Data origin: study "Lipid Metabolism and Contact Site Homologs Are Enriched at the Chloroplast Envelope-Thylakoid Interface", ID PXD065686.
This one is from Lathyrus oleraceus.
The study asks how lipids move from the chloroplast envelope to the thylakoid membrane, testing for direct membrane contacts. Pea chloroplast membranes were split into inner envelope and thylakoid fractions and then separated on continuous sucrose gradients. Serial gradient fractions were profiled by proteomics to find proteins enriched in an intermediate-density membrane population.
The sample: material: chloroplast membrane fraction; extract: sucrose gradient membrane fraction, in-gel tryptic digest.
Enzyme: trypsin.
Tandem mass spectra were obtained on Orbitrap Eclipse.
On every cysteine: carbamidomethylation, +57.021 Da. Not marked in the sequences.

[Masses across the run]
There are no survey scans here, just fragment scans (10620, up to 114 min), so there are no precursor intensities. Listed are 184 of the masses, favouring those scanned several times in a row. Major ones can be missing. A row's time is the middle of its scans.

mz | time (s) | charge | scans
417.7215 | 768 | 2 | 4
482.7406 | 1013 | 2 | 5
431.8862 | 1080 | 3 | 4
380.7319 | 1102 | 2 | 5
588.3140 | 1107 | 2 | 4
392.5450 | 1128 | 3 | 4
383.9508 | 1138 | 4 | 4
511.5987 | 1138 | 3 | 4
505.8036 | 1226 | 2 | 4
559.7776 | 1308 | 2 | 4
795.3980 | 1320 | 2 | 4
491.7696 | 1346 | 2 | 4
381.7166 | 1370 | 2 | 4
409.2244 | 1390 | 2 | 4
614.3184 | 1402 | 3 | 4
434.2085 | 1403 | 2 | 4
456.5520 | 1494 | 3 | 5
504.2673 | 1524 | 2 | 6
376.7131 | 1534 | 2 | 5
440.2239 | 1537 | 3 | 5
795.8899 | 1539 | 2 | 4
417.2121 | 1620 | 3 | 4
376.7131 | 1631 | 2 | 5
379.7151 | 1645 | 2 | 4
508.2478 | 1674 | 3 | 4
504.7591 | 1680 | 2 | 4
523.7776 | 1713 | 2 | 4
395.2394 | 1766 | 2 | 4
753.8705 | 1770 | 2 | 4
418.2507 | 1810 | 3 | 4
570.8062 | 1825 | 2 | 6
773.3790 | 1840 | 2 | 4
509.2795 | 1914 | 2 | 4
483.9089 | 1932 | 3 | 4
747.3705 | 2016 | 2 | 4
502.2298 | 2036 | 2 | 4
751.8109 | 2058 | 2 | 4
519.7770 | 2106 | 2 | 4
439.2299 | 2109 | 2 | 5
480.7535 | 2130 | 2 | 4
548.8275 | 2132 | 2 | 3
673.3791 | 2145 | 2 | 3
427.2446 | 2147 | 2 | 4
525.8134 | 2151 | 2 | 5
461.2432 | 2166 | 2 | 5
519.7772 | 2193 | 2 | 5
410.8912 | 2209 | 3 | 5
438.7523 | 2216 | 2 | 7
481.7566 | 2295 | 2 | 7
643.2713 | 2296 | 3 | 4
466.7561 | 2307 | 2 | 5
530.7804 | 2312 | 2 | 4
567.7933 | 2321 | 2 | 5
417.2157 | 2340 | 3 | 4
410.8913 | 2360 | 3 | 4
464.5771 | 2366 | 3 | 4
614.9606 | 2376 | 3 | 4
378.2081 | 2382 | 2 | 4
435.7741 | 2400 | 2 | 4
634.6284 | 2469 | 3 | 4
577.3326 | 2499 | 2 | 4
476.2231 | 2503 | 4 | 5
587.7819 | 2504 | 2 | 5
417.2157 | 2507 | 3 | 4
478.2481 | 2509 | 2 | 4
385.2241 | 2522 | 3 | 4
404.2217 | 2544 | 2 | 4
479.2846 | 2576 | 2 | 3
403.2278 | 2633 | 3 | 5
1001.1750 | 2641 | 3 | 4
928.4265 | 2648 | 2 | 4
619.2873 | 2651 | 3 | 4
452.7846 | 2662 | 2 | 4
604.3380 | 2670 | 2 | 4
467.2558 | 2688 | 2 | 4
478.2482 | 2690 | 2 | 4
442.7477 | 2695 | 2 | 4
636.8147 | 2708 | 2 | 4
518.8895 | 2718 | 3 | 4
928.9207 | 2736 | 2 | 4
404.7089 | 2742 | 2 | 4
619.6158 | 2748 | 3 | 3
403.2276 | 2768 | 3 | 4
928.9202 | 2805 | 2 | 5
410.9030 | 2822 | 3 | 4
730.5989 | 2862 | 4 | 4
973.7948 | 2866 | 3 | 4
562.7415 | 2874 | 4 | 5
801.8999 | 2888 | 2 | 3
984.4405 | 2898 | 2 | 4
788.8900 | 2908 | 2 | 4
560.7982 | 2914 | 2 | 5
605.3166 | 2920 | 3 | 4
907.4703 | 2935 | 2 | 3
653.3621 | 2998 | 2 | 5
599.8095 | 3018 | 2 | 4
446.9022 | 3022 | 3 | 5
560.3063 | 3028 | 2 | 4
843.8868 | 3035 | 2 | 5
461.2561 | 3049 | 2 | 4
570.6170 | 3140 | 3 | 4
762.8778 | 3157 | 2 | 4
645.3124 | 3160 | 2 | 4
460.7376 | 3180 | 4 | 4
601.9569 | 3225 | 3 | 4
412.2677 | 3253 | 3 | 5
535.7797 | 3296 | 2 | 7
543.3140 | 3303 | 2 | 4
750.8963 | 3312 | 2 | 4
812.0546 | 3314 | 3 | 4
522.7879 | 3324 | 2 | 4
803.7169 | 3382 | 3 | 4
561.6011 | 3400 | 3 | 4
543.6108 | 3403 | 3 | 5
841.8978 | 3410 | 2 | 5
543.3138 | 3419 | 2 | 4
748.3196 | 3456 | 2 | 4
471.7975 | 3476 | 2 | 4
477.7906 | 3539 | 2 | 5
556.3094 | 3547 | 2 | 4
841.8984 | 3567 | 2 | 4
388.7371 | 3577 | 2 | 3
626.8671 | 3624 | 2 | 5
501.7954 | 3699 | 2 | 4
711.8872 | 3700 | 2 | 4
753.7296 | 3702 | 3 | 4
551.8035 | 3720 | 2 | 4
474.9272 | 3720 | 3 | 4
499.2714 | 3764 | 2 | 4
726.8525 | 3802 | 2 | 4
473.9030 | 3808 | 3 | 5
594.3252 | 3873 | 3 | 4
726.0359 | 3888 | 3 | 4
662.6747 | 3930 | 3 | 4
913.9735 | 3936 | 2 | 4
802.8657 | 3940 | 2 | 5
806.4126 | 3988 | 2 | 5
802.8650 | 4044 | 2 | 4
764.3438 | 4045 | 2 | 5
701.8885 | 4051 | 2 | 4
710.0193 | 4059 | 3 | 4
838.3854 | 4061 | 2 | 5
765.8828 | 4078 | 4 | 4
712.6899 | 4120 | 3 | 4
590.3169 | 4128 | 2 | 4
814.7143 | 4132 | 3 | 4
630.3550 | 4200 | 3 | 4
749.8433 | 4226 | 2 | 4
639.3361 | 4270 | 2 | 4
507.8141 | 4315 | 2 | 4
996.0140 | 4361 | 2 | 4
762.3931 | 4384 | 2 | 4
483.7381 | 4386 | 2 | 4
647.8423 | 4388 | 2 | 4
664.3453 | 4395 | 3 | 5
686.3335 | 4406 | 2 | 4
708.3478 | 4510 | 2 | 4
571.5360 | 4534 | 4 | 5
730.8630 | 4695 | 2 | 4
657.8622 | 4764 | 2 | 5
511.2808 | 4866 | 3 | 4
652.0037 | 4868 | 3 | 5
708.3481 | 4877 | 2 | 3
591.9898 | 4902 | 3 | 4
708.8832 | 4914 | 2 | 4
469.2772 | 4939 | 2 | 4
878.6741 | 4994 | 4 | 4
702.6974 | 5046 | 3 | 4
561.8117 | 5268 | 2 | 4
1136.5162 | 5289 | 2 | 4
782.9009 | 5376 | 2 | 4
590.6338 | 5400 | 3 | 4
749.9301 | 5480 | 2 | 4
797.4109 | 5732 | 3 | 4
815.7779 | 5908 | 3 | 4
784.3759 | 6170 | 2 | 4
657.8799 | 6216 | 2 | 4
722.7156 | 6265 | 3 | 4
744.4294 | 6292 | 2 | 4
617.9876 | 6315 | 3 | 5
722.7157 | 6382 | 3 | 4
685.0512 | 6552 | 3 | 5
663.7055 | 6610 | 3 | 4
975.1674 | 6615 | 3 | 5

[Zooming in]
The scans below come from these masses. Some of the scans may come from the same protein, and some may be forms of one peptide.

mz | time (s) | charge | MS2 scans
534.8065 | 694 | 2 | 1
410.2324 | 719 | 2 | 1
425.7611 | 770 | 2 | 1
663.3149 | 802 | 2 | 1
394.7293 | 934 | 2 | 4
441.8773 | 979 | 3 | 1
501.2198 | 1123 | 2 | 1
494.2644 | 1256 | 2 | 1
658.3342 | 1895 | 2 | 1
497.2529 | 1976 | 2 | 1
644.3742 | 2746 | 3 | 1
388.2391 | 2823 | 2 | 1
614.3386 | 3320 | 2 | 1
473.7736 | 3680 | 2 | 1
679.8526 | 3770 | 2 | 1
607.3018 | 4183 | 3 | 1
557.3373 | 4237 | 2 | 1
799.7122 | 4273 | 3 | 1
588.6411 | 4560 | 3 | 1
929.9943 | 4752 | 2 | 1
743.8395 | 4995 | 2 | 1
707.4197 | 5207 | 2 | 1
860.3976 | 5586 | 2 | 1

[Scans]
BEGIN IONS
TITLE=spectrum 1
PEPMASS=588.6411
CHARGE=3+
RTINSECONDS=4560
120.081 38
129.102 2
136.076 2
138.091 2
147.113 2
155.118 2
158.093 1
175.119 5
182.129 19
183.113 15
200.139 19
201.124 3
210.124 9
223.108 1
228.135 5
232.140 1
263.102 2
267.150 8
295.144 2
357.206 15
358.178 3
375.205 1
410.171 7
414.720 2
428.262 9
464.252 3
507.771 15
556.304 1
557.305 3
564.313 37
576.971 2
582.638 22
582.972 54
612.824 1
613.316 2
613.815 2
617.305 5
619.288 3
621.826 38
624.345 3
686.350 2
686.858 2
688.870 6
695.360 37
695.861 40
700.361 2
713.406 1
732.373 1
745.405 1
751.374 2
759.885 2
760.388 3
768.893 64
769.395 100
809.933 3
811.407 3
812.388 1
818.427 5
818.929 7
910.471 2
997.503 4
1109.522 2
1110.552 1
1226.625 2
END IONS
Fragment matches: y(1)+ at 175.12; y(2)+ at 232.14; y(4)+ at 428.26; y(5)+ at 557.31; y(6)+ at 713.41; y(6)++ at 357.21; y(7)++ at 414.72; y(8)++ at 464.25; y(9)++ at 507.77; y(10)++ at 564.31; y(11)++ at 621.83; y(12)++ at 695.36; y(13)++ at 768.89; y(14)++ at 818.43; b(2)+ at 228.14; b(3)+ at 375.21; y(1)-NH3+ at 158.09; y(7)-NH3+ at 811.41; y(8)-NH3+ at 910.47; y(9)-NH3+ at 997.50; y(11)-H2O++ at 612.82; y(11)-NH3++ at 613.32; y(12)-H2O++ at 686.35; y(13)-H2O++ at 759.89; y(13)-NH3++ at 760.39; b(2)-H2O+ at 210.12; b(3)-NH3+ at 358.18; b(5)-H2O+ at 619.29; b(6)-H2O+ at 732.37; a(2)+ at 200.14; precursor-H2O+++ at 582.64; internal IS-H2O at 183.11; internal IS at 201.12; internal FD at 263.10; internal FF-CO at 267.15; internal FF at 295.14; internal FFD at 410.17; imm(F) at 120.08; y(11)-NH3++ 13C at 613.82; y(12)++ 13C at 695.86; y(13)++ 13C at 769.40; y(14)++ 13C at 818.93
Putative IDs:
#1 QVFFDISVDREPVGR (99%)

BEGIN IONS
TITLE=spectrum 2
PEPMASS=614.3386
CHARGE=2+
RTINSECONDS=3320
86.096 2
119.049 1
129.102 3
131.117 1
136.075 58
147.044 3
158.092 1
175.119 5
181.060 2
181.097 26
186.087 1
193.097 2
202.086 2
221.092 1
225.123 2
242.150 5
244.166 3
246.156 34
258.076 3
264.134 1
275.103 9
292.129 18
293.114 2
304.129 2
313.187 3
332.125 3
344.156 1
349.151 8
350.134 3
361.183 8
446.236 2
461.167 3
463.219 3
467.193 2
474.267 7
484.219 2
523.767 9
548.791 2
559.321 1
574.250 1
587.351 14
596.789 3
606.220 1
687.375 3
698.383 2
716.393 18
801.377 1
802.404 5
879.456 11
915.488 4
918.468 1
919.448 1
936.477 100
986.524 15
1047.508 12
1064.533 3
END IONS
Fragment matches: y(1)+ at 175.12; y(4)+ at 446.24; y(5)+ at 559.32; y(6)+ at 687.38; y(7)+ at 802.40; y(8)+ at 915.49; y(9)+ at 986.52; b(2)+ at 242.15; b(3)+ at 313.19; y(1)-NH3+ at 158.09; y(10)-H2O++ at 548.79; b(2)-NH3+ at 225.12; imm(L/I) at 86.10
Putative IDs:
#1 IQAIDQLGVDR (45%)
#2 IQALDQLGVDR (45%)
I/L variants: identical fragment masses.

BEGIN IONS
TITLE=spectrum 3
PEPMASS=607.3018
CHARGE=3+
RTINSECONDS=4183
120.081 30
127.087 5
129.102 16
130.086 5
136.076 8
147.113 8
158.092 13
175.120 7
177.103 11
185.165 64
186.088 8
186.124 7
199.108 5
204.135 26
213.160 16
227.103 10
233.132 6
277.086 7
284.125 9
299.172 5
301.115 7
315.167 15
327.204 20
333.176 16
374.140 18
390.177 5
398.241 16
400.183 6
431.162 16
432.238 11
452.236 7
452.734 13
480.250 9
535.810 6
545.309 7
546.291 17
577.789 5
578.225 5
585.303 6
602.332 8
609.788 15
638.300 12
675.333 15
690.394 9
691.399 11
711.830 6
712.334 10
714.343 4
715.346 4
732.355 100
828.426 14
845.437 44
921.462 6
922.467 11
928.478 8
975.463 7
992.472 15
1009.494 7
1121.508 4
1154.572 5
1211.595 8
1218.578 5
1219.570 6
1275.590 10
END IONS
Fragment matches: y(1)+ at 147.11; y(2)+ at 204.14; y(3)+ at 333.18; y(5)+ at 546.29; y(6)+ at 675.33; y(7)+ at 732.36; y(8)+ at 845.44; y(9)+ at 992.47; y(10)+ at 1121.51; y(11)+ at 1218.58; y(11)++ at 609.79; y(12)+ at 1275.59; y(12)++ at 638.30; y(13)++ at 711.83; b(2)+ at 213.16; b(3)+ at 327.20; b(4)+ at 398.24; b(5)+ at 545.31; b(6)+ at 602.33; b(8)+ at 828.43; b(9)+ at 975.46; y(1)-H2O+ at 129.10; y(1)-NH3+ at 130.09; y(2)-H2O+ at 186.12; y(3)-H2O+ at 315.17; y(7)-H2O+ at 714.34; y(9)-CH4SO+ at 928.48; y(11)-CH4SO+ at 1154.57; y(11)-CH4SO++ at 577.79; y(12)-CH4SO+ at 1211.60; b(6)-NH3+ at 585.30; a(2)+ at 185.17; internal NA-CO at 158.09; internal NA at 186.09; internal PE-CO at 199.11; internal PE at 227.10; internal EM[Oxidation] at 277.09; internal GPE at 284.13; internal INA at 299.17; internal GEN at 301.12; internal PEM[Oxidation] at 374.14; internal NAFG at 390.18; internal GENV at 400.18; internal GPEM[Oxidation] at 431.16; imm(F) at 120.08; y(13)++ 13C at 712.33
Putative IDs:
#1 VINAFGPEM[Oxidation]IGENVEGK (99%)

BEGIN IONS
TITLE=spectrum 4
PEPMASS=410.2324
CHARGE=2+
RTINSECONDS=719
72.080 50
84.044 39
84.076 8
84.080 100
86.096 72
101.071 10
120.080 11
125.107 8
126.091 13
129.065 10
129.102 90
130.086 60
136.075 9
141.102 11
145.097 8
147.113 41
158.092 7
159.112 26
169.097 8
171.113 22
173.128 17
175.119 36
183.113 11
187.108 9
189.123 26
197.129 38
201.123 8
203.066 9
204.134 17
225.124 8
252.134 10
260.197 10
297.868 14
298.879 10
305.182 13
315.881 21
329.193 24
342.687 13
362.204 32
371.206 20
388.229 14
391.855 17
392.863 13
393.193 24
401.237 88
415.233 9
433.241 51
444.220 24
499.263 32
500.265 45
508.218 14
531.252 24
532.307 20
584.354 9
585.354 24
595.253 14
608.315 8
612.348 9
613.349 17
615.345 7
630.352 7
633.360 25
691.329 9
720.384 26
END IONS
Fragment matches: y(1)+ at 147.11; y(2)+ at 204.13; y(3)+ at 305.18; y(4)+ at 362.20; y(5)+ at 433.24; y(6)+ at 532.31; y(7)+ at 633.36; y(8)+ at 720.38; b(2)+ at 187.11; y(1)-H2O+ at 129.10; y(1)-NH3+ at 130.09; y(5)-H2O+ at 415.23; y(7)-H2O+ at 615.35; b(2)-H2O+ at 169.10; a(2)+ at 159.11; imm(V) at 72.08; imm(K-NH3) at 84.08
Putative IDs:
#1 VSTVAGTGK (99%)

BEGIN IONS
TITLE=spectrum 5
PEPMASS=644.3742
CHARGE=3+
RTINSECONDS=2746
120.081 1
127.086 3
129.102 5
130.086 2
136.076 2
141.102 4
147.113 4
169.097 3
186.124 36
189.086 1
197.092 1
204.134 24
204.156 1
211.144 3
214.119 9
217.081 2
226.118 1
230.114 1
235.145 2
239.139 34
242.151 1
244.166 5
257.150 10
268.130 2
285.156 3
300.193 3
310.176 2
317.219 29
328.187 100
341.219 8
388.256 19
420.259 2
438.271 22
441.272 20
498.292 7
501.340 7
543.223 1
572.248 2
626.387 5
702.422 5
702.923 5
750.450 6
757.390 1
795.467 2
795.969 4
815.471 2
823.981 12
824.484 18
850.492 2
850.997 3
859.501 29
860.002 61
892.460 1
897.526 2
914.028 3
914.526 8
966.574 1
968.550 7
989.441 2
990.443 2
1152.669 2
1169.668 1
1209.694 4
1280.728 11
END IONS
Fragment matches: y(1)+ at 147.11; y(2)+ at 244.17; y(3)+ at 341.22; y(4)+ at 438.27; y(7)+ at 750.45; y(13)++ at 702.42; y(15)++ at 795.47; y(16)++ at 823.98; y(17)++ at 859.50; b(2)+ at 214.12; b(3)+ at 285.16; y(1)-H2O+ at 129.10; y(1)-NH3+ at 130.09; y(4)-H2O+ at 420.26; y(16)-NH3++ at 815.47; y(17)-H2O++ at 850.49; b(2)-NH3+ at 197.09; b(3)-NH3+ at 268.13; a(2)+ at 186.12; y(13)++ 13C at 702.92; y(15)++ 13C at 795.97; y(16)++ 13C at 824.48; y(17)-H2O++ 13C at 851.00
Putative IDs:
#1 NVAGSVGIIVRDPSKPPPK (99%)

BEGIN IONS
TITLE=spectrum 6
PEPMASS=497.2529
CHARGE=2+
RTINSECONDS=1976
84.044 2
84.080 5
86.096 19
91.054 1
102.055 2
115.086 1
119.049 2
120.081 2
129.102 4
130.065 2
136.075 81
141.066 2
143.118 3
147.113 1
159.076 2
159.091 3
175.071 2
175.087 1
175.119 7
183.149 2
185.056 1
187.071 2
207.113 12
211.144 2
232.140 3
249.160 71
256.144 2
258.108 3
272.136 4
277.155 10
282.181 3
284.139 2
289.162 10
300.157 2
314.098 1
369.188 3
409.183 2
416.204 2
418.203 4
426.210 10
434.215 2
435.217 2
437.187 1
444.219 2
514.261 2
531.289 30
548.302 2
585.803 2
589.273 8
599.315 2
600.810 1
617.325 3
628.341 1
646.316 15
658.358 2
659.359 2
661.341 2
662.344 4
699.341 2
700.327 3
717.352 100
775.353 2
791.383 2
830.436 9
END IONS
Fragment matches: y(1)+ at 175.12; y(2)+ at 289.16; y(3)+ at 418.20; y(4)+ at 531.29; y(5)+ at 646.32; y(6)+ at 717.35; y(7)+ at 830.44; b(2)+ at 277.16; y(2)-NH3+ at 272.14; y(4)-NH3+ at 514.26; y(6)-H2O+ at 699.34; y(6)-NH3+ at 700.33; a(2)+ at 249.16; internal AD-CO at 159.08; internal AD at 187.07; internal IAD at 300.16; imm(E-H2O) at 84.04; imm(L/I) at 86.10; imm(E) at 102.06; imm(Y) at 136.08
Putative IDs:
#1 YIADLENR (99%)

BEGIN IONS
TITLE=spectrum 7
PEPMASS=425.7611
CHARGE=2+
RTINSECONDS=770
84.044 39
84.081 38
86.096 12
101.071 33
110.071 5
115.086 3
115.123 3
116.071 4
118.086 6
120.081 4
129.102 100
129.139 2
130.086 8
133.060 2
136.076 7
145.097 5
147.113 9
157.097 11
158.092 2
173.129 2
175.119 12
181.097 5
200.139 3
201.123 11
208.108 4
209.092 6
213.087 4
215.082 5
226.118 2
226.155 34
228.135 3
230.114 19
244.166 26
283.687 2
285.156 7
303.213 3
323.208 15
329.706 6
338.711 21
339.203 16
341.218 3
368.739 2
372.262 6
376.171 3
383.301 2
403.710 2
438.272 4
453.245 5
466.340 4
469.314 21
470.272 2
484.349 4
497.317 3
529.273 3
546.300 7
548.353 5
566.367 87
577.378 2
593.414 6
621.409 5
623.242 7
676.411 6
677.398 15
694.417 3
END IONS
Fragment matches: y(1)+ at 147.11; y(2)+ at 244.17; y(3)+ at 372.26; y(4)+ at 469.31; y(5)+ at 566.37; y(5)++ at 283.69; b(2)+ at 157.10; b(3)+ at 285.16; y(1)-NH3+ at 130.09; y(2)-H2O+ at 226.16; y(6)-NH3+ at 677.40; y(6)-NH3++ at 339.20; a(2)+ at 129.10; internal VQ-CO at 200.14; internal QP at 226.12; internal VQ at 228.14; internal PPK at 323.21; imm(Q-NH3) at 84.04; imm(K-NH3) at 84.08; imm(Q) at 101.07
Putative IDs:
#1 GVQPPKPK (99%)

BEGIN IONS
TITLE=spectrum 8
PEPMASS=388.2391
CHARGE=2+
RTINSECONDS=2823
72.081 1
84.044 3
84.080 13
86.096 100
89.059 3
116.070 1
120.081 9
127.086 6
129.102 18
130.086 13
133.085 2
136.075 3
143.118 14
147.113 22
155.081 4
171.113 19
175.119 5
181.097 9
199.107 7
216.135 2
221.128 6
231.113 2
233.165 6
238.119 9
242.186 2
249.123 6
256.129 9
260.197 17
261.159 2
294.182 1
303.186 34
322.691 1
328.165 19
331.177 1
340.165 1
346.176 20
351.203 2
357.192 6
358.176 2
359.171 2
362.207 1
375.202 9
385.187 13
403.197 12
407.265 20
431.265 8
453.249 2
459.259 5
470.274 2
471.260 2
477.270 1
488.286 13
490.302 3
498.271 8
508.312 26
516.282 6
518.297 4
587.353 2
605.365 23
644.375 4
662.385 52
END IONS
Fragment matches: y(1)+ at 147.11; y(2)+ at 260.20; y(3)+ at 407.27; y(4)+ at 508.31; y(5)+ at 605.37; y(5)++ at 303.19; y(6)+ at 662.39; b(2)+ at 171.11; b(5)+ at 516.28; y(1)-H2O+ at 129.10; y(1)-NH3+ at 130.09; y(2)-H2O+ at 242.19; y(4)-H2O+ at 490.30; y(5)-H2O+ at 587.35; y(5)-H2O++ at 294.18; y(6)-H2O+ at 644.38; y(6)-H2O++ at 322.69; b(4)-H2O+ at 351.20; b(5)-H2O+ at 498.27; a(2)+ at 143.12; a(5)+ at 488.29; internal GP-CO at 127.09; internal GP at 155.08; internal PT-H2O at 181.10; internal PT at 199.11; internal TF-CO at 221.13; internal TF-H2O at 231.11; internal FI-CO at 233.17; internal GPT-H2O at 238.12; internal TF at 249.12; internal GPT at 256.13; internal FI at 261.16; internal PTF-H2O at 328.17; internal PTF at 346.18; internal TFI at 362.21; internal GPTF at 403.20; internal PTFI at 459.26; imm(K-NH3) at 84.08; imm(L/I) at 86.10; imm(F) at 120.08
Putative IDs:
#1 LGPTFIK (99%)

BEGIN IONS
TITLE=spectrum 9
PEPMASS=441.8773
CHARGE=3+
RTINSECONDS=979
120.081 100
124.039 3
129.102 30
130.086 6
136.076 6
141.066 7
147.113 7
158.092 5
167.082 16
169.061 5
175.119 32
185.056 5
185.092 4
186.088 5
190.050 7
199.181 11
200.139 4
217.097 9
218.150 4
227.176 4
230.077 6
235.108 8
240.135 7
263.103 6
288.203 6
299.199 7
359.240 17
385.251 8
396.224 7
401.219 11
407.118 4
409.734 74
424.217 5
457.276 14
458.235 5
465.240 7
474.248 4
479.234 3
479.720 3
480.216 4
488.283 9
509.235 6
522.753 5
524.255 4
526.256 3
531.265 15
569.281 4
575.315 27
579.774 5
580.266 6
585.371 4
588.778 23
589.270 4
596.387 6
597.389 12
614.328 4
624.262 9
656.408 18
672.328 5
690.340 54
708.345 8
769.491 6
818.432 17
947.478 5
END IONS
Fragment matches: y(1)+ at 175.12; y(2)+ at 288.20; y(3)+ at 359.24; y(4)+ at 488.28; y(5)+ at 575.32; y(6)+ at 690.34; y(7)+ at 818.43; y(8)+ at 947.48; y(8)++ at 474.25; y(9)++ at 531.27; y(10)++ at 588.78; b(2)+ at 263.10; y(1)-NH3+ at 158.09; y(6)-H2O+ at 672.33; y(8)-H2O++ at 465.24; y(9)-NH3++ at 522.75; y(10)-H2O++ at 579.77; y(10)-NH3++ at 580.27; a(2)+ at 235.11; internal DN at 230.08; imm(F) at 120.08
Putative IDs:
#1 FDNEKDSEAIR (99%)

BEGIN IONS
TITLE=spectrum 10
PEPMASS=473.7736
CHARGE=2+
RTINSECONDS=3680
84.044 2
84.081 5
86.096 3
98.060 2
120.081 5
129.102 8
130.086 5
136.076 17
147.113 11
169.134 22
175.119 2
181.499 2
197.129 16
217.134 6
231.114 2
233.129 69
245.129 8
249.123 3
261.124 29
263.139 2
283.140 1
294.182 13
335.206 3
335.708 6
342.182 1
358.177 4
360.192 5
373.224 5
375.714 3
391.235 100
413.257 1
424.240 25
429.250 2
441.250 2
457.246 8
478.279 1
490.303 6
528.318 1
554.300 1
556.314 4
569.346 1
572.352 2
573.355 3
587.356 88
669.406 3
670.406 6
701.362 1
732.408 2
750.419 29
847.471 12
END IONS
Fragment matches: y(1)+ at 147.11; y(2)+ at 294.18; y(3)+ at 391.24; y(4)+ at 490.30; y(5)+ at 587.36; y(6)+ at 750.42; y(6)++ at 375.71; y(7)+ at 847.47; y(7)++ at 424.24; b(2)+ at 197.13; b(3)+ at 360.19; b(4)+ at 457.25; b(5)+ at 556.31; y(1)-H2O+ at 129.10; y(1)-NH3+ at 130.09; y(3)-H2O+ at 373.22; b(3)-H2O+ at 342.18; a(2)+ at 169.13; a(4)+ at 429.25; a(5)+ at 528.32; internal PF-CO at 217.13; internal PY-CO at 233.13; internal PF at 245.13; internal PY at 261.12; internal PYP at 358.18; internal PVPF at 441.25; internal PYPVP at 554.30; internal PYPVPF at 701.36; imm(K-NH3) at 84.08; imm(F) at 120.08; imm(Y) at 136.08
Putative IDs:
#1 VPYPVPFK (99%)

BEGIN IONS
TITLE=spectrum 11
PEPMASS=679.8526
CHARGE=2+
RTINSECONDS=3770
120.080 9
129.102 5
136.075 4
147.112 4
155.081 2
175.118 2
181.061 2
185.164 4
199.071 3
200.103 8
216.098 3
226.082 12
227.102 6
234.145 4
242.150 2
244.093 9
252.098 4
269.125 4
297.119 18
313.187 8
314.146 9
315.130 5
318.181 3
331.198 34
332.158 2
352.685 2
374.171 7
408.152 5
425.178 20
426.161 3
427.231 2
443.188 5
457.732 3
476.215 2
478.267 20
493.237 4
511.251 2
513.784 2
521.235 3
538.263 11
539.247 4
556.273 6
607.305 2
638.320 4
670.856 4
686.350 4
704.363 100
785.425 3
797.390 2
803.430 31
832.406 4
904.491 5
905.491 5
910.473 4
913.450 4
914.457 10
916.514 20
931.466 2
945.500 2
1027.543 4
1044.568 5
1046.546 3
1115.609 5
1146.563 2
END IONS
Fragment matches: y(1)+ at 147.11; y(2)+ at 234.15; y(3)+ at 331.20; y(4)+ at 478.27; y(5)+ at 607.31; y(6)+ at 704.36; y(6)++ at 352.69; y(7)+ at 803.43; y(8)+ at 916.51; y(9)+ at 1044.57; y(10)+ at 1115.61; b(2)+ at 244.09; b(3)+ at 315.13; b(4)+ at 443.19; b(5)+ at 556.27; y(1)-H2O+ at 129.10; y(3)-H2O+ at 313.19; y(6)-H2O+ at 686.35; y(7)-H2O+ at 785.43; y(9)-NH3+ at 1027.54; y(9)-H2O++ at 513.78; b(2)-H2O+ at 226.08; b(3)-H2O+ at 297.12; b(4)-H2O+ at 425.18; b(4)-NH3+ at 426.16; b(5)-H2O+ at 538.26; b(5)-NH3+ at 539.25; b(6)-NH3+ at 638.32; a(2)+ at 216.10; internal AQ at 200.10; internal PE at 227.10; internal QL at 242.15; internal NAQ at 314.15; internal FPS at 332.16; internal PEF at 374.17; internal NAQL at 427.23; imm(F) at 120.08
Putative IDs:
#1 ENAQLVPEFPSK (99%)

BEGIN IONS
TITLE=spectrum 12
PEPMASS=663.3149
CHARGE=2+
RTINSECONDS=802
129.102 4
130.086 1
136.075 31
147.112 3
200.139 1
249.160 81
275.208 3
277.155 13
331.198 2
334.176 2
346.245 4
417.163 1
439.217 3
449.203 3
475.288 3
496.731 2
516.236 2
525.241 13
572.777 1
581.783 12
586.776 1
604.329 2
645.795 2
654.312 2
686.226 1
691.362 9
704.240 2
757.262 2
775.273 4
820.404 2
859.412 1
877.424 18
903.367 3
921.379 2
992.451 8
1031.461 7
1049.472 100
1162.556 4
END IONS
Fragment matches: y(1)+ at 147.11; y(2)+ at 275.21; y(3)+ at 346.25; y(4)+ at 475.29; y(5)+ at 604.33; y(6)+ at 691.36; y(7)+ at 820.40; y(8)+ at 877.42; y(8)++ at 439.22; y(9)+ at 992.45; y(9)++ at 496.73; y(10)+ at 1049.47; y(10)++ at 525.24; y(11)+ at 1162.56; y(11)++ at 581.78; b(2)+ at 277.16; b(3)+ at 334.18; b(4)+ at 449.20; y(1)-H2O+ at 129.10; y(1)-NH3+ at 130.09; y(8)-H2O+ at 859.41; y(10)-H2O+ at 1031.46; y(10)-H2O++ at 516.24; y(11)-H2O++ at 572.78; a(2)+ at 249.16; precursor-H2O++ at 654.31; internal AK at 200.14; internal SEEA at 417.16; imm(Y) at 136.08
Putative IDs:
#1 YIGDGESEEAKK (99%)

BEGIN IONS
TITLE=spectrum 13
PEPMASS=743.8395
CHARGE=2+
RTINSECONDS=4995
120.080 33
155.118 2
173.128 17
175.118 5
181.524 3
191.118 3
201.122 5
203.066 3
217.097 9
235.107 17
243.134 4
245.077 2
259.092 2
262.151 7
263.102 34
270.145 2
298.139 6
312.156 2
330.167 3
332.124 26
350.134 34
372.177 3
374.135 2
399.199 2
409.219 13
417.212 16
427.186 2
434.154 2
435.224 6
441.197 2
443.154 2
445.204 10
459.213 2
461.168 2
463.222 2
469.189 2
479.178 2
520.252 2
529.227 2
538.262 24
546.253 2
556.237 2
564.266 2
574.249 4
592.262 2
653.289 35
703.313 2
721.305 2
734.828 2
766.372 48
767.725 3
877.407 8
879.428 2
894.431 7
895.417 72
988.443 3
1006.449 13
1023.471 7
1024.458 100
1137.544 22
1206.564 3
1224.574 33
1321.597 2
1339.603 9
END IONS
Fragment matches: y(1)+ at 175.12; y(2)+ at 262.15; y(3)+ at 409.22; y(4)+ at 538.26; y(5)+ at 653.29; y(6)+ at 766.37; y(7)+ at 895.42; y(8)+ at 1024.46; y(9)+ at 1137.54; y(10)+ at 1224.57; y(11)+ at 1339.60; b(2)+ at 263.10; b(3)+ at 350.13; b(4)+ at 463.22; b(5)+ at 592.26; b(6)+ at 721.31; y(4)-H2O+ at 520.25; y(7)-H2O+ at 877.41; y(8)-H2O+ at 1006.45; y(10)-H2O+ at 1206.56; y(11)-H2O+ at 1321.60; b(3)-H2O+ at 332.12; b(4)-H2O+ at 445.20; b(5)-H2O+ at 574.25; a(2)+ at 235.11; a(4)+ at 435.22; a(5)+ at 564.27; precursor-H2O++ at 734.83; internal SL-CO at 173.13; internal SL at 201.12; internal DS at 203.07; internal LE at 243.13; internal DE at 245.08; internal EQ[Deamidated] at 259.09; internal SLE-H2O at 312.16; internal SLE at 330.17; internal LEQ[Deamidated] at 372.18; internal DEFS at 479.18; imm(F) at 120.08
Putative IDs:
#1 FDSLEQ[Deamidated]LDEFSR (99%)

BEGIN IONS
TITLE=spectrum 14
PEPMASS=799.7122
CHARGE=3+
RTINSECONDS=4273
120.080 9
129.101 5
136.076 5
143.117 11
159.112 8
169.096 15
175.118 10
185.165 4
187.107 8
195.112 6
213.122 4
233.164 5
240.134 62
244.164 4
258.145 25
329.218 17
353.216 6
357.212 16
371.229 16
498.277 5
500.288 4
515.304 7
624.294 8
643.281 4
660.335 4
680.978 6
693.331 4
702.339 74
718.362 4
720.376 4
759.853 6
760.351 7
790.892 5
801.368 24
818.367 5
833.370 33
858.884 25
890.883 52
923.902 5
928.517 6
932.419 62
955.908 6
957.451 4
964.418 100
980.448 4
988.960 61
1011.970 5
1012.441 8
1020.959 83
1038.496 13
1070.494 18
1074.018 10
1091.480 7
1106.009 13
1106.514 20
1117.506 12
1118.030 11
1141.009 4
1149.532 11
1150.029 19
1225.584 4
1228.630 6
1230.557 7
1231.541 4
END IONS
Fragment matches: y(1)+ at 175.12; y(4)+ at 515.30; y(10)++ at 624.29; y(12)++ at 702.34; y(13)++ at 759.85; y(14)++ at 833.37; y(15)++ at 890.88; y(16)++ at 964.42; y(17)++ at 1020.96; y(18)++ at 1070.49; y(19)++ at 1106.01; y(20)++ at 1149.53; b(2)+ at 187.11; b(3)+ at 258.15; b(4)+ at 357.21; y(4)-NH3+ at 498.28; y(10)-NH3+ at 1230.56; y(12)-H2O++ at 693.33; y(14)-CH4SO++ at 801.37; y(15)-CH4SO++ at 858.88; y(16)-CH4SO++ at 932.42; y(16)-NH3++ at 955.91; y(17)-CH4SO++ at 988.96; y(17)-NH3++ at 1012.44; y(18)-CH4SO++ at 1038.50; y(19)-CH4SO++ at 1074.02; y(20)-NH3++ at 1141.01; b(2)-H2O+ at 169.10; b(3)-H2O+ at 240.13; a(2)+ at 159.11; a(4)+ at 329.22; internal SAVL at 371.23; imm(F) at 120.08; y(13)++ 13C at 760.35; y(19)++ 13C at 1106.51; y(20)++ 13C at 1150.03
Putative IDs:
#1 VSAVLFDM[Oxidation]DGVLCNSEEPSRR (99%)

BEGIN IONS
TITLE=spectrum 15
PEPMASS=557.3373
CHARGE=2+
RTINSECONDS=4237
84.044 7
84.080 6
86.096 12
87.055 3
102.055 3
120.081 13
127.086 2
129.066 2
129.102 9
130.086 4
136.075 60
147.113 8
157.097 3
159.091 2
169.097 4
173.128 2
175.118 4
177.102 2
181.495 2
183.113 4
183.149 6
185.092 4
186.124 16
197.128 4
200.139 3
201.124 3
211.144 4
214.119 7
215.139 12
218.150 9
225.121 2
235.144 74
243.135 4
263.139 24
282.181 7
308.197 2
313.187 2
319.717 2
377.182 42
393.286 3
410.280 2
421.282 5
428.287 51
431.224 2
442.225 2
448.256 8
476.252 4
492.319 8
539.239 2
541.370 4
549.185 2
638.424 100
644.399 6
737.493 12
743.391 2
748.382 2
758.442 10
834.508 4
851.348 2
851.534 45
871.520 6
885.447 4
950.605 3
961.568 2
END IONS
Fragment matches: y(1)+ at 147.11; y(2)+ at 218.15; y(4)+ at 428.29; y(5)+ at 541.37; y(6)+ at 638.42; y(6)++ at 319.72; y(7)+ at 737.49; y(8)+ at 851.53; y(9)+ at 950.61; b(2)+ at 263.14; b(3)+ at 377.18; b(4)+ at 476.25; y(1)-H2O+ at 129.10; y(1)-NH3+ at 130.09; y(2)-H2O+ at 200.14; y(2)-NH3+ at 201.12; y(4)-H2O+ at 410.28; y(8)-NH3+ at 834.51; a(2)+ at 235.14; a(4)+ at 448.26; internal PL-CO at 183.15; internal VN-CO at 186.12; internal VP at 197.13; internal PL at 211.14; internal VN at 214.12; internal PIA at 282.18; internal PLP at 308.20; internal VNV at 313.19; internal PLPI at 421.28; internal PLPIA at 492.32; imm(K-NH3) at 84.08; imm(L/I) at 86.10; imm(N) at 87.06; imm(Y) at 136.08
Putative IDs:
#1 YVNVPLPIAK (99%)

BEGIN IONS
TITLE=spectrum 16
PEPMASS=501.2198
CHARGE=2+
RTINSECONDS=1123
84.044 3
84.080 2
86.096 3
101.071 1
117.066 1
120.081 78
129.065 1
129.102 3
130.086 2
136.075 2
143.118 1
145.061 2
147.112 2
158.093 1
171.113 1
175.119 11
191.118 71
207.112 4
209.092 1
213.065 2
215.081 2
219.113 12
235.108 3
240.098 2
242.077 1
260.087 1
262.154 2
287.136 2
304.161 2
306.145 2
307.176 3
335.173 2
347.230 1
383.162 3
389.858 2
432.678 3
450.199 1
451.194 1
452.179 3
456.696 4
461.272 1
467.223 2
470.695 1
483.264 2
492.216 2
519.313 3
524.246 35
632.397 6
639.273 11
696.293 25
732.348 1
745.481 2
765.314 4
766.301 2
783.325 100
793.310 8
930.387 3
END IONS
Fragment matches: y(1)+ at 175.12; y(2)+ at 304.16; y(3)+ at 467.22; y(4)+ at 524.25; y(5)+ at 639.27; y(6)+ at 696.29; y(7)+ at 783.33; y(8)+ at 930.39; b(2)+ at 219.11; b(3)+ at 306.15; y(1)-NH3+ at 158.09; y(2)-NH3+ at 287.14; y(3)-NH3+ at 450.20; y(7)-H2O+ at 765.31; y(7)-NH3+ at 766.30; y(7)-H2O++ at 383.16; y(8)-H2O++ at 456.70; a(2)+ at 191.12; precursor-H2O++ at 492.22; internal SG-CO at 117.07; internal SG at 145.06; internal FS-CO at 207.11; internal FS at 235.11; internal SGD-H2O at 242.08; internal SGD at 260.09; imm(E-H2O) at 84.04; imm(F) at 120.08; imm(Y) at 136.08
Putative IDs:
#1 AFSGDGYER (99%)

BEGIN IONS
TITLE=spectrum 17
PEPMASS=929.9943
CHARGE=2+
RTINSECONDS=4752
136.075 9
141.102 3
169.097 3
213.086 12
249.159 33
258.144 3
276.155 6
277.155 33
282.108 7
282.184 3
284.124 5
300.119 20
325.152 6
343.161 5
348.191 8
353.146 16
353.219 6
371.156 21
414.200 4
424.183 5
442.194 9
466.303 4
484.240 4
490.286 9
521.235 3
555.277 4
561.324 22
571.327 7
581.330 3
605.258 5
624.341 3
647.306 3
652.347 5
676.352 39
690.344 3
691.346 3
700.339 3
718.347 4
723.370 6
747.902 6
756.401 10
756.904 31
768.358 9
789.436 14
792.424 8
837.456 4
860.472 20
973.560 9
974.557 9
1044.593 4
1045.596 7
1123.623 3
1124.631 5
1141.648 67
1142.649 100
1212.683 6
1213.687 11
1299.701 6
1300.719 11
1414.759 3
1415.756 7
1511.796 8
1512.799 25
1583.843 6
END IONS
Fragment matches: none
Putative IDs: unidentified

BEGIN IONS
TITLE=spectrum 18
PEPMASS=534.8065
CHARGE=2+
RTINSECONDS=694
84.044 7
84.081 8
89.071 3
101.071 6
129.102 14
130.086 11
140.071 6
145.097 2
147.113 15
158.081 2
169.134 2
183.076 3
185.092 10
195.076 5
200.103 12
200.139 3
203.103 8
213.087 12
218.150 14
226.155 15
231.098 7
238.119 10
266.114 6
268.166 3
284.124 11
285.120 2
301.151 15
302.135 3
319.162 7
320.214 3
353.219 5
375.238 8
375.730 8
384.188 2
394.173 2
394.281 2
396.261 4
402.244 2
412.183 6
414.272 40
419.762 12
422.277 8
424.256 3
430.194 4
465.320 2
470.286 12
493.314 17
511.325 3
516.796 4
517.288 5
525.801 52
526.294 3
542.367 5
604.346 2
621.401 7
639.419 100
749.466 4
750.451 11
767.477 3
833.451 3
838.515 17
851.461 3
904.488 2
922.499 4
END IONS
Fragment matches: y(1)+ at 147.11; y(2)+ at 218.15; y(4)+ at 414.27; y(5)+ at 542.37; y(6)+ at 639.42; y(6)++ at 320.21; y(7)+ at 767.48; y(8)+ at 838.52; y(8)++ at 419.76; y(9)++ at 470.29; b(2)+ at 231.10; b(3)+ at 302.14; b(4)+ at 430.19; b(8)+ at 851.46; b(9)+ at 922.50; y(1)-H2O+ at 129.10; y(1)-NH3+ at 130.09; y(2)-H2O+ at 200.14; y(4)-H2O+ at 396.26; y(7)-NH3+ at 750.45; y(7)-NH3++ at 375.73; b(2)-H2O+ at 213.09; b(3)-H2O+ at 284.12; b(4)-H2O+ at 412.18; b(8)-H2O+ at 833.45; b(9)-H2O+ at 904.49; a(2)+ at 203.10; precursor-H2O++ at 525.80; precursor-NH3++ at 526.29; internal AQ at 200.10; internal PK at 226.16; internal PVA at 268.17; internal TAQ at 301.15; internal PKPV at 422.28; internal PKPVA at 493.31; imm(E-H2O) at 84.04; imm(K-NH3) at 84.08; imm(Q) at 101.07
Putative IDs:
#1 ETAQPKPVAK (99%)

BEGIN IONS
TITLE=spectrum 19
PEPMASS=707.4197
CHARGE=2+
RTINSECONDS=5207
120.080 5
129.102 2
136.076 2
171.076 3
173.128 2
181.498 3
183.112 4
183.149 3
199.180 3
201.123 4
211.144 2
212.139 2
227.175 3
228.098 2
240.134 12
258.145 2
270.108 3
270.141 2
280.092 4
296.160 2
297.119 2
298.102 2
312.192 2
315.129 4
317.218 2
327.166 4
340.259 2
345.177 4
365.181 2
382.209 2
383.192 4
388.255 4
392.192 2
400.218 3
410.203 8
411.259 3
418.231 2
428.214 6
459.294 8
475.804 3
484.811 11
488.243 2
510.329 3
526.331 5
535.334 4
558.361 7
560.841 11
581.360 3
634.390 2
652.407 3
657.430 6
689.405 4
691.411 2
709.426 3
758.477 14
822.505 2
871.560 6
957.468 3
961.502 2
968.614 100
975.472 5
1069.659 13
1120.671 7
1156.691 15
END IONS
Fragment matches: y(3)+ at 317.22; y(4)+ at 388.26; y(5)+ at 459.29; y(6)+ at 558.36; y(7)+ at 657.43; y(8)+ at 758.48; y(9)+ at 871.56; y(10)+ at 968.61; y(10)++ at 484.81; y(11)+ at 1069.66; y(11)++ at 535.33; y(12)+ at 1156.69; b(3)+ at 258.15; b(4)+ at 345.18; y(1)-H2O+ at 129.10; y(10)-H2O++ at 475.80; y(11)-H2O++ at 526.33; b(3)-H2O+ at 240.13; b(4)-H2O+ at 327.17; b(5)-H2O+ at 428.21; internal SL-CO at 173.13; internal SL-H2O at 183.11; internal PL-CO at 183.15; internal SL at 201.12; internal PL at 211.14; internal TPL at 312.19; internal PLTV at 411.26; internal PLTVV at 510.33
Putative IDs:
#1 GSLSTPLTVVAAGLK (99%)

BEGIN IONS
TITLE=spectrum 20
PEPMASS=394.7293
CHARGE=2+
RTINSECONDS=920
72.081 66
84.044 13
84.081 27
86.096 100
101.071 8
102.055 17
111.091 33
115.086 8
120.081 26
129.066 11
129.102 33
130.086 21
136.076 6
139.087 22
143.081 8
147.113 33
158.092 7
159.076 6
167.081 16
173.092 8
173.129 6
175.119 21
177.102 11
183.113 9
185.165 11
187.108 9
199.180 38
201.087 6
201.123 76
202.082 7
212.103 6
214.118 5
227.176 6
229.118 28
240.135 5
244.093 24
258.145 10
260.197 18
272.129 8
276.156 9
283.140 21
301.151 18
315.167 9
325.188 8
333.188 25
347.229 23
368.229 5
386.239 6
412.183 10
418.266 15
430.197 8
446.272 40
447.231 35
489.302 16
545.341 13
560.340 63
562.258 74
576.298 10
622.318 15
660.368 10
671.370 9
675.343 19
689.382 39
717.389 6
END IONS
Fragment matches: y(1)+ at 147.11; y(2)+ at 260.20; y(3)+ at 347.23; y(4)+ at 418.27; y(5)+ at 489.30; y(6)+ at 560.34; y(7)+ at 689.38; b(2)+ at 229.12; y(1)-H2O+ at 129.10; y(1)-NH3+ at 130.09; y(7)-H2O+ at 671.37; a(2)+ at 201.12; internal AAA at 214.12; internal AAAS at 301.15; imm(V) at 72.08; imm(E-H2O) at 84.04; imm(K-NH3) at 84.08; imm(L/I) at 86.10; imm(E) at 102.06
Putative IDs:
#1 VEAAASIK (99%)

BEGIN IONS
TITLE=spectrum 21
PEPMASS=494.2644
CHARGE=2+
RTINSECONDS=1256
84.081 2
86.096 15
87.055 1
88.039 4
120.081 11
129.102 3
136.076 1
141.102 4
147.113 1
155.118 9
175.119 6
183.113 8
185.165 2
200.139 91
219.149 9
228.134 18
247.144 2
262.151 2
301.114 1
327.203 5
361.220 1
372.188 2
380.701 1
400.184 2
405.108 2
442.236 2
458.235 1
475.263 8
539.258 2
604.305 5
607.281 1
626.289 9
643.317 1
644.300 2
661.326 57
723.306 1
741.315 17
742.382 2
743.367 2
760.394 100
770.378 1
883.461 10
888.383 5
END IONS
Fragment matches: y(1)+ at 175.12; y(2)+ at 262.15; y(3)+ at 361.22; y(4)+ at 475.26; y(5)+ at 604.31; y(6)+ at 661.33; y(7)+ at 760.39; y(7)++ at 380.70; b(2)+ at 228.13; b(3)+ at 327.20; y(4)-NH3+ at 458.24; y(6)-H2O+ at 643.32; y(6)-NH3+ at 644.30; y(7)-H2O+ at 742.38; y(7)-NH3+ at 743.37; y(7)-NH3++ at 372.19; a(1)+ at 87.06; a(2)+ at 200.14; internal GEN at 301.11; internal VGEN at 400.18; imm(L/I) at 86.10
Putative IDs:
#1 NIVGENVSR (99%)
Likely interfering peptide: VFDSSYNR (2+), giving b(2)+ at 247.14; y(4)+ at 539.26; y(5)+ at 626.29; y(6)+ at 741.32; y(7)+ at 888.38

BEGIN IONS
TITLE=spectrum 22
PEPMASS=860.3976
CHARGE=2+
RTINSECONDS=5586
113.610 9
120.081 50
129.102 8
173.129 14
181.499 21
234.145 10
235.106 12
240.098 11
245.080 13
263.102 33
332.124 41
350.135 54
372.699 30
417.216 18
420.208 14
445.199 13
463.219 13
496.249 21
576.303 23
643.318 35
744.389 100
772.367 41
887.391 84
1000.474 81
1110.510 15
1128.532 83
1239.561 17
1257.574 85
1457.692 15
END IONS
Relative to scan 13, this peptide measures about 233.12 Da heavier. Shared peaks include scan 13's b(2)+, b(3)+ and b(4)+. Moved by the same mass: that scan's y(7)+ to 1128.53 (y(9)+ here), y(8)+ to 1257.57 (y(10)+ here), y(10)+ to 1457.69 (y(12)+ here).
Fragment matches: y(4)+ at 496.25; y(5)+ at 643.32; y(6)+ at 772.37; y(7)+ at 887.39; y(8)+ at 1000.47; y(9)+ at 1128.53; y(10)+ at 1257.57; y(12)+ at 1457.69; b(2)+ at 263.10; b(3)+ at 350.14; b(4)+ at 463.22; y(10)-H2O+ at 1239.56; b(3)-H2O+ at 332.12; a(2)+ at 235.11; imm(F) at 120.08
Putative IDs:
#1 FDSLEQLDEFSRSF (99%)

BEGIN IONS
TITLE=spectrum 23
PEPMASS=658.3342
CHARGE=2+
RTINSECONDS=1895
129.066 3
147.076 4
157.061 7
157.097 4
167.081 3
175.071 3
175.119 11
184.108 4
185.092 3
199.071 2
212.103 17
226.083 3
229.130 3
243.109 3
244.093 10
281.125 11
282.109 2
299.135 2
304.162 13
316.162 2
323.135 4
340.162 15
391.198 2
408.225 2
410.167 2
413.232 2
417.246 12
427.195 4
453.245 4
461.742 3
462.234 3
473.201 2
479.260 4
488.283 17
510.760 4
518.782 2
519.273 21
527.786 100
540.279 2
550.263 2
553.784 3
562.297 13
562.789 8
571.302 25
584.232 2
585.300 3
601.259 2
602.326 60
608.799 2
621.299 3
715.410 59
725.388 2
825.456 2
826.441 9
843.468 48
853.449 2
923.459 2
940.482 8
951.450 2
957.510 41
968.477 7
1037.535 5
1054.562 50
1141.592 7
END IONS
Fragment matches: y(1)+ at 175.12; y(2)+ at 304.16; y(3)+ at 417.25; y(4)+ at 488.28; y(5)+ at 602.33; y(6)+ at 715.41; y(7)+ at 843.47; y(8)+ at 957.51; y(8)++ at 479.26; y(9)+ at 1054.56; y(9)++ at 527.79; y(10)+ at 1141.59; y(10)++ at 571.30; b(2)+ at 175.07; b(5)+ at 473.20; b(6)+ at 601.26; y(5)-NH3+ at 585.30; y(7)-NH3+ at 826.44; y(8)-NH3+ at 940.48; y(9)-NH3+ at 1037.54; y(9)-NH3++ at 519.27; y(10)-H2O++ at 562.30; y(10)-NH3++ at 562.79; b(2)-H2O+ at 157.06; b(3)-H2O+ at 244.09; b(6)-NH3+ at 584.23; a(2)+ at 147.08; internal SP-CO at 157.10; internal SP-H2O at 167.08; internal PN-CO at 184.11; internal SP at 185.09; internal PN at 212.10; internal NQ at 243.11; internal SPN-H2O at 281.13; internal SPN at 299.14; internal PNQ at 340.16; internal SPNQ at 427.20; internal PNQL at 453.25
Putative IDs:
#1 SSSPNQLNAIQ[Deamidated]R (99%)

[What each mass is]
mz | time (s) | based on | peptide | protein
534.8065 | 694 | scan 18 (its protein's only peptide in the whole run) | ETAQPKPVAK | Protein TIC 62 (A0A9D4VSJ8) (rests on one peptide)
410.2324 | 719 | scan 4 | VSTVAGTGK | Protein SUPPRESSOR OF QUENCHING 1 (A0A9D4XT53)
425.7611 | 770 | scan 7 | GVQPPKPK | Protein SUPPRESSOR OF QUENCHING 1 (A0A9D4XT53)
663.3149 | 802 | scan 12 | YIGDGESEEAKK | Fructose-bisphosphate aldolase 2, chloroplastic (Q01517)
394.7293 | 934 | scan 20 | VEAAASIK | Plastid-lipid-associated protein 12 (A0A9D5A8M4)
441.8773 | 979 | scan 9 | FDNEKDSEAIR | Protein SUPPRESSOR OF QUENCHING 1 (A0A9D4XT53)
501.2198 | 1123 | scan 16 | AFSGDGYER | Protein SUPPRESSOR OF QUENCHING 1 (A0A9D4XT53)
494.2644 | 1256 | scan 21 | NIVGENVSR | ABC transporter B member 28 (A0A9D5GX69)
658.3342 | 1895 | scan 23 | SSSPNQLNAIQ[Deamidated]R | Plastid-lipid-associated protein 12 (A0A9D5A8M4)
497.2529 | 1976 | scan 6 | YIADLENR | Protein SUPPRESSOR OF QUENCHING 1 (A0A9D4XT53)
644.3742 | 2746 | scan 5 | NVAGSVGIIVRDPSKPPPK | PPIase cyclophilin-type domain-containing protein (A0A9D4XD10)
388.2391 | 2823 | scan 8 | LGPTFIK | Protein ACTIVITY OF BC1 COMPLEX KINASE 8 (A0A9D4WR81)
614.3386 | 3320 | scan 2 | IQAIDQLGVDR (I or L uncertain) | Protein ACTIVITY OF BC1 COMPLEX KINASE 8 (A0A9D4WR81)
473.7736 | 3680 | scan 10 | VPYPVPFK | Plastid-lipid-associated protein 12 (A0A9D5A8M4)
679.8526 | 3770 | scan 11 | ENAQLVPEFPSK | Protein SUPPRESSOR OF QUENCHING 1 (A0A9D4XT53)
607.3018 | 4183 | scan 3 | VINAFGPEM[Oxidation]IGENVEGK | PsbP domain-containing protein 4 (A0A9D4WMT5)
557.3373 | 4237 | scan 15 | YVNVPLPIAK | NAD-dependent epimerase/dehydratase domain-containing protein (A0A9D4W523)
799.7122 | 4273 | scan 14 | VSAVLFDM[Oxidation]DGVLCNSEEPSRR | Protein SUPPRESSOR OF QUENCHING 1 (A0A9D4XT53)
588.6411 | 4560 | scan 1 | QVFFDISVDREPVGR | PPIase cyclophilin-type domain-containing protein (A0A9D4XD10)
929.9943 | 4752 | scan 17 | unlabelled | -
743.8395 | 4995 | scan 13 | FDSLEQ[Deamidated]LDEFSR | psbE
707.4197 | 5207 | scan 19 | GSLSTPLTVVAAGLK | Uncharacterized protein (A0A9D4VZA9)
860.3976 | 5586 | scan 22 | FDSLEQLDEFSRSF | psbE

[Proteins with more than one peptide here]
- Scans 1 and 5: 2 peptides of PPIase cyclophilin-type domain-containing protein (KIW84_041491, A0A9D4XD10). These scans cover residues 99-113 and 198-216 of its 321 residues.
- Scans 2 and 8: 2 peptides of Protein ACTIVITY OF BC1 COMPLEX KINASE 8 (KIW84_052102, A0A9D4WR81). These scans cover residues 213-219 and 402-412 of its 743 residues.
- Scans 4, 6, 7, 9, 11, 14 and 16: 7 peptides of Protein SUPPRESSOR OF QUENCHING 1 (KIW84_030628, A0A9D4XT53). These scans cover residues 73-93, 410-429, 490-500, 802-810, 920-928 and 984-991 of its 1139 residues.
- Scans 10, 20 and 23: 3 peptides of Plastid-lipid-associated protein 12 (KIW84_066462, A0A9D5A8M4). These scans cover residues 62-73, 151-158 and 181-188 of its 382 residues.
- Scans 13 and 22: 2 peptides of Cytochrome b559 subunit alpha (psbE, P13554). These scans cover residues 70-83 of its 83 residues.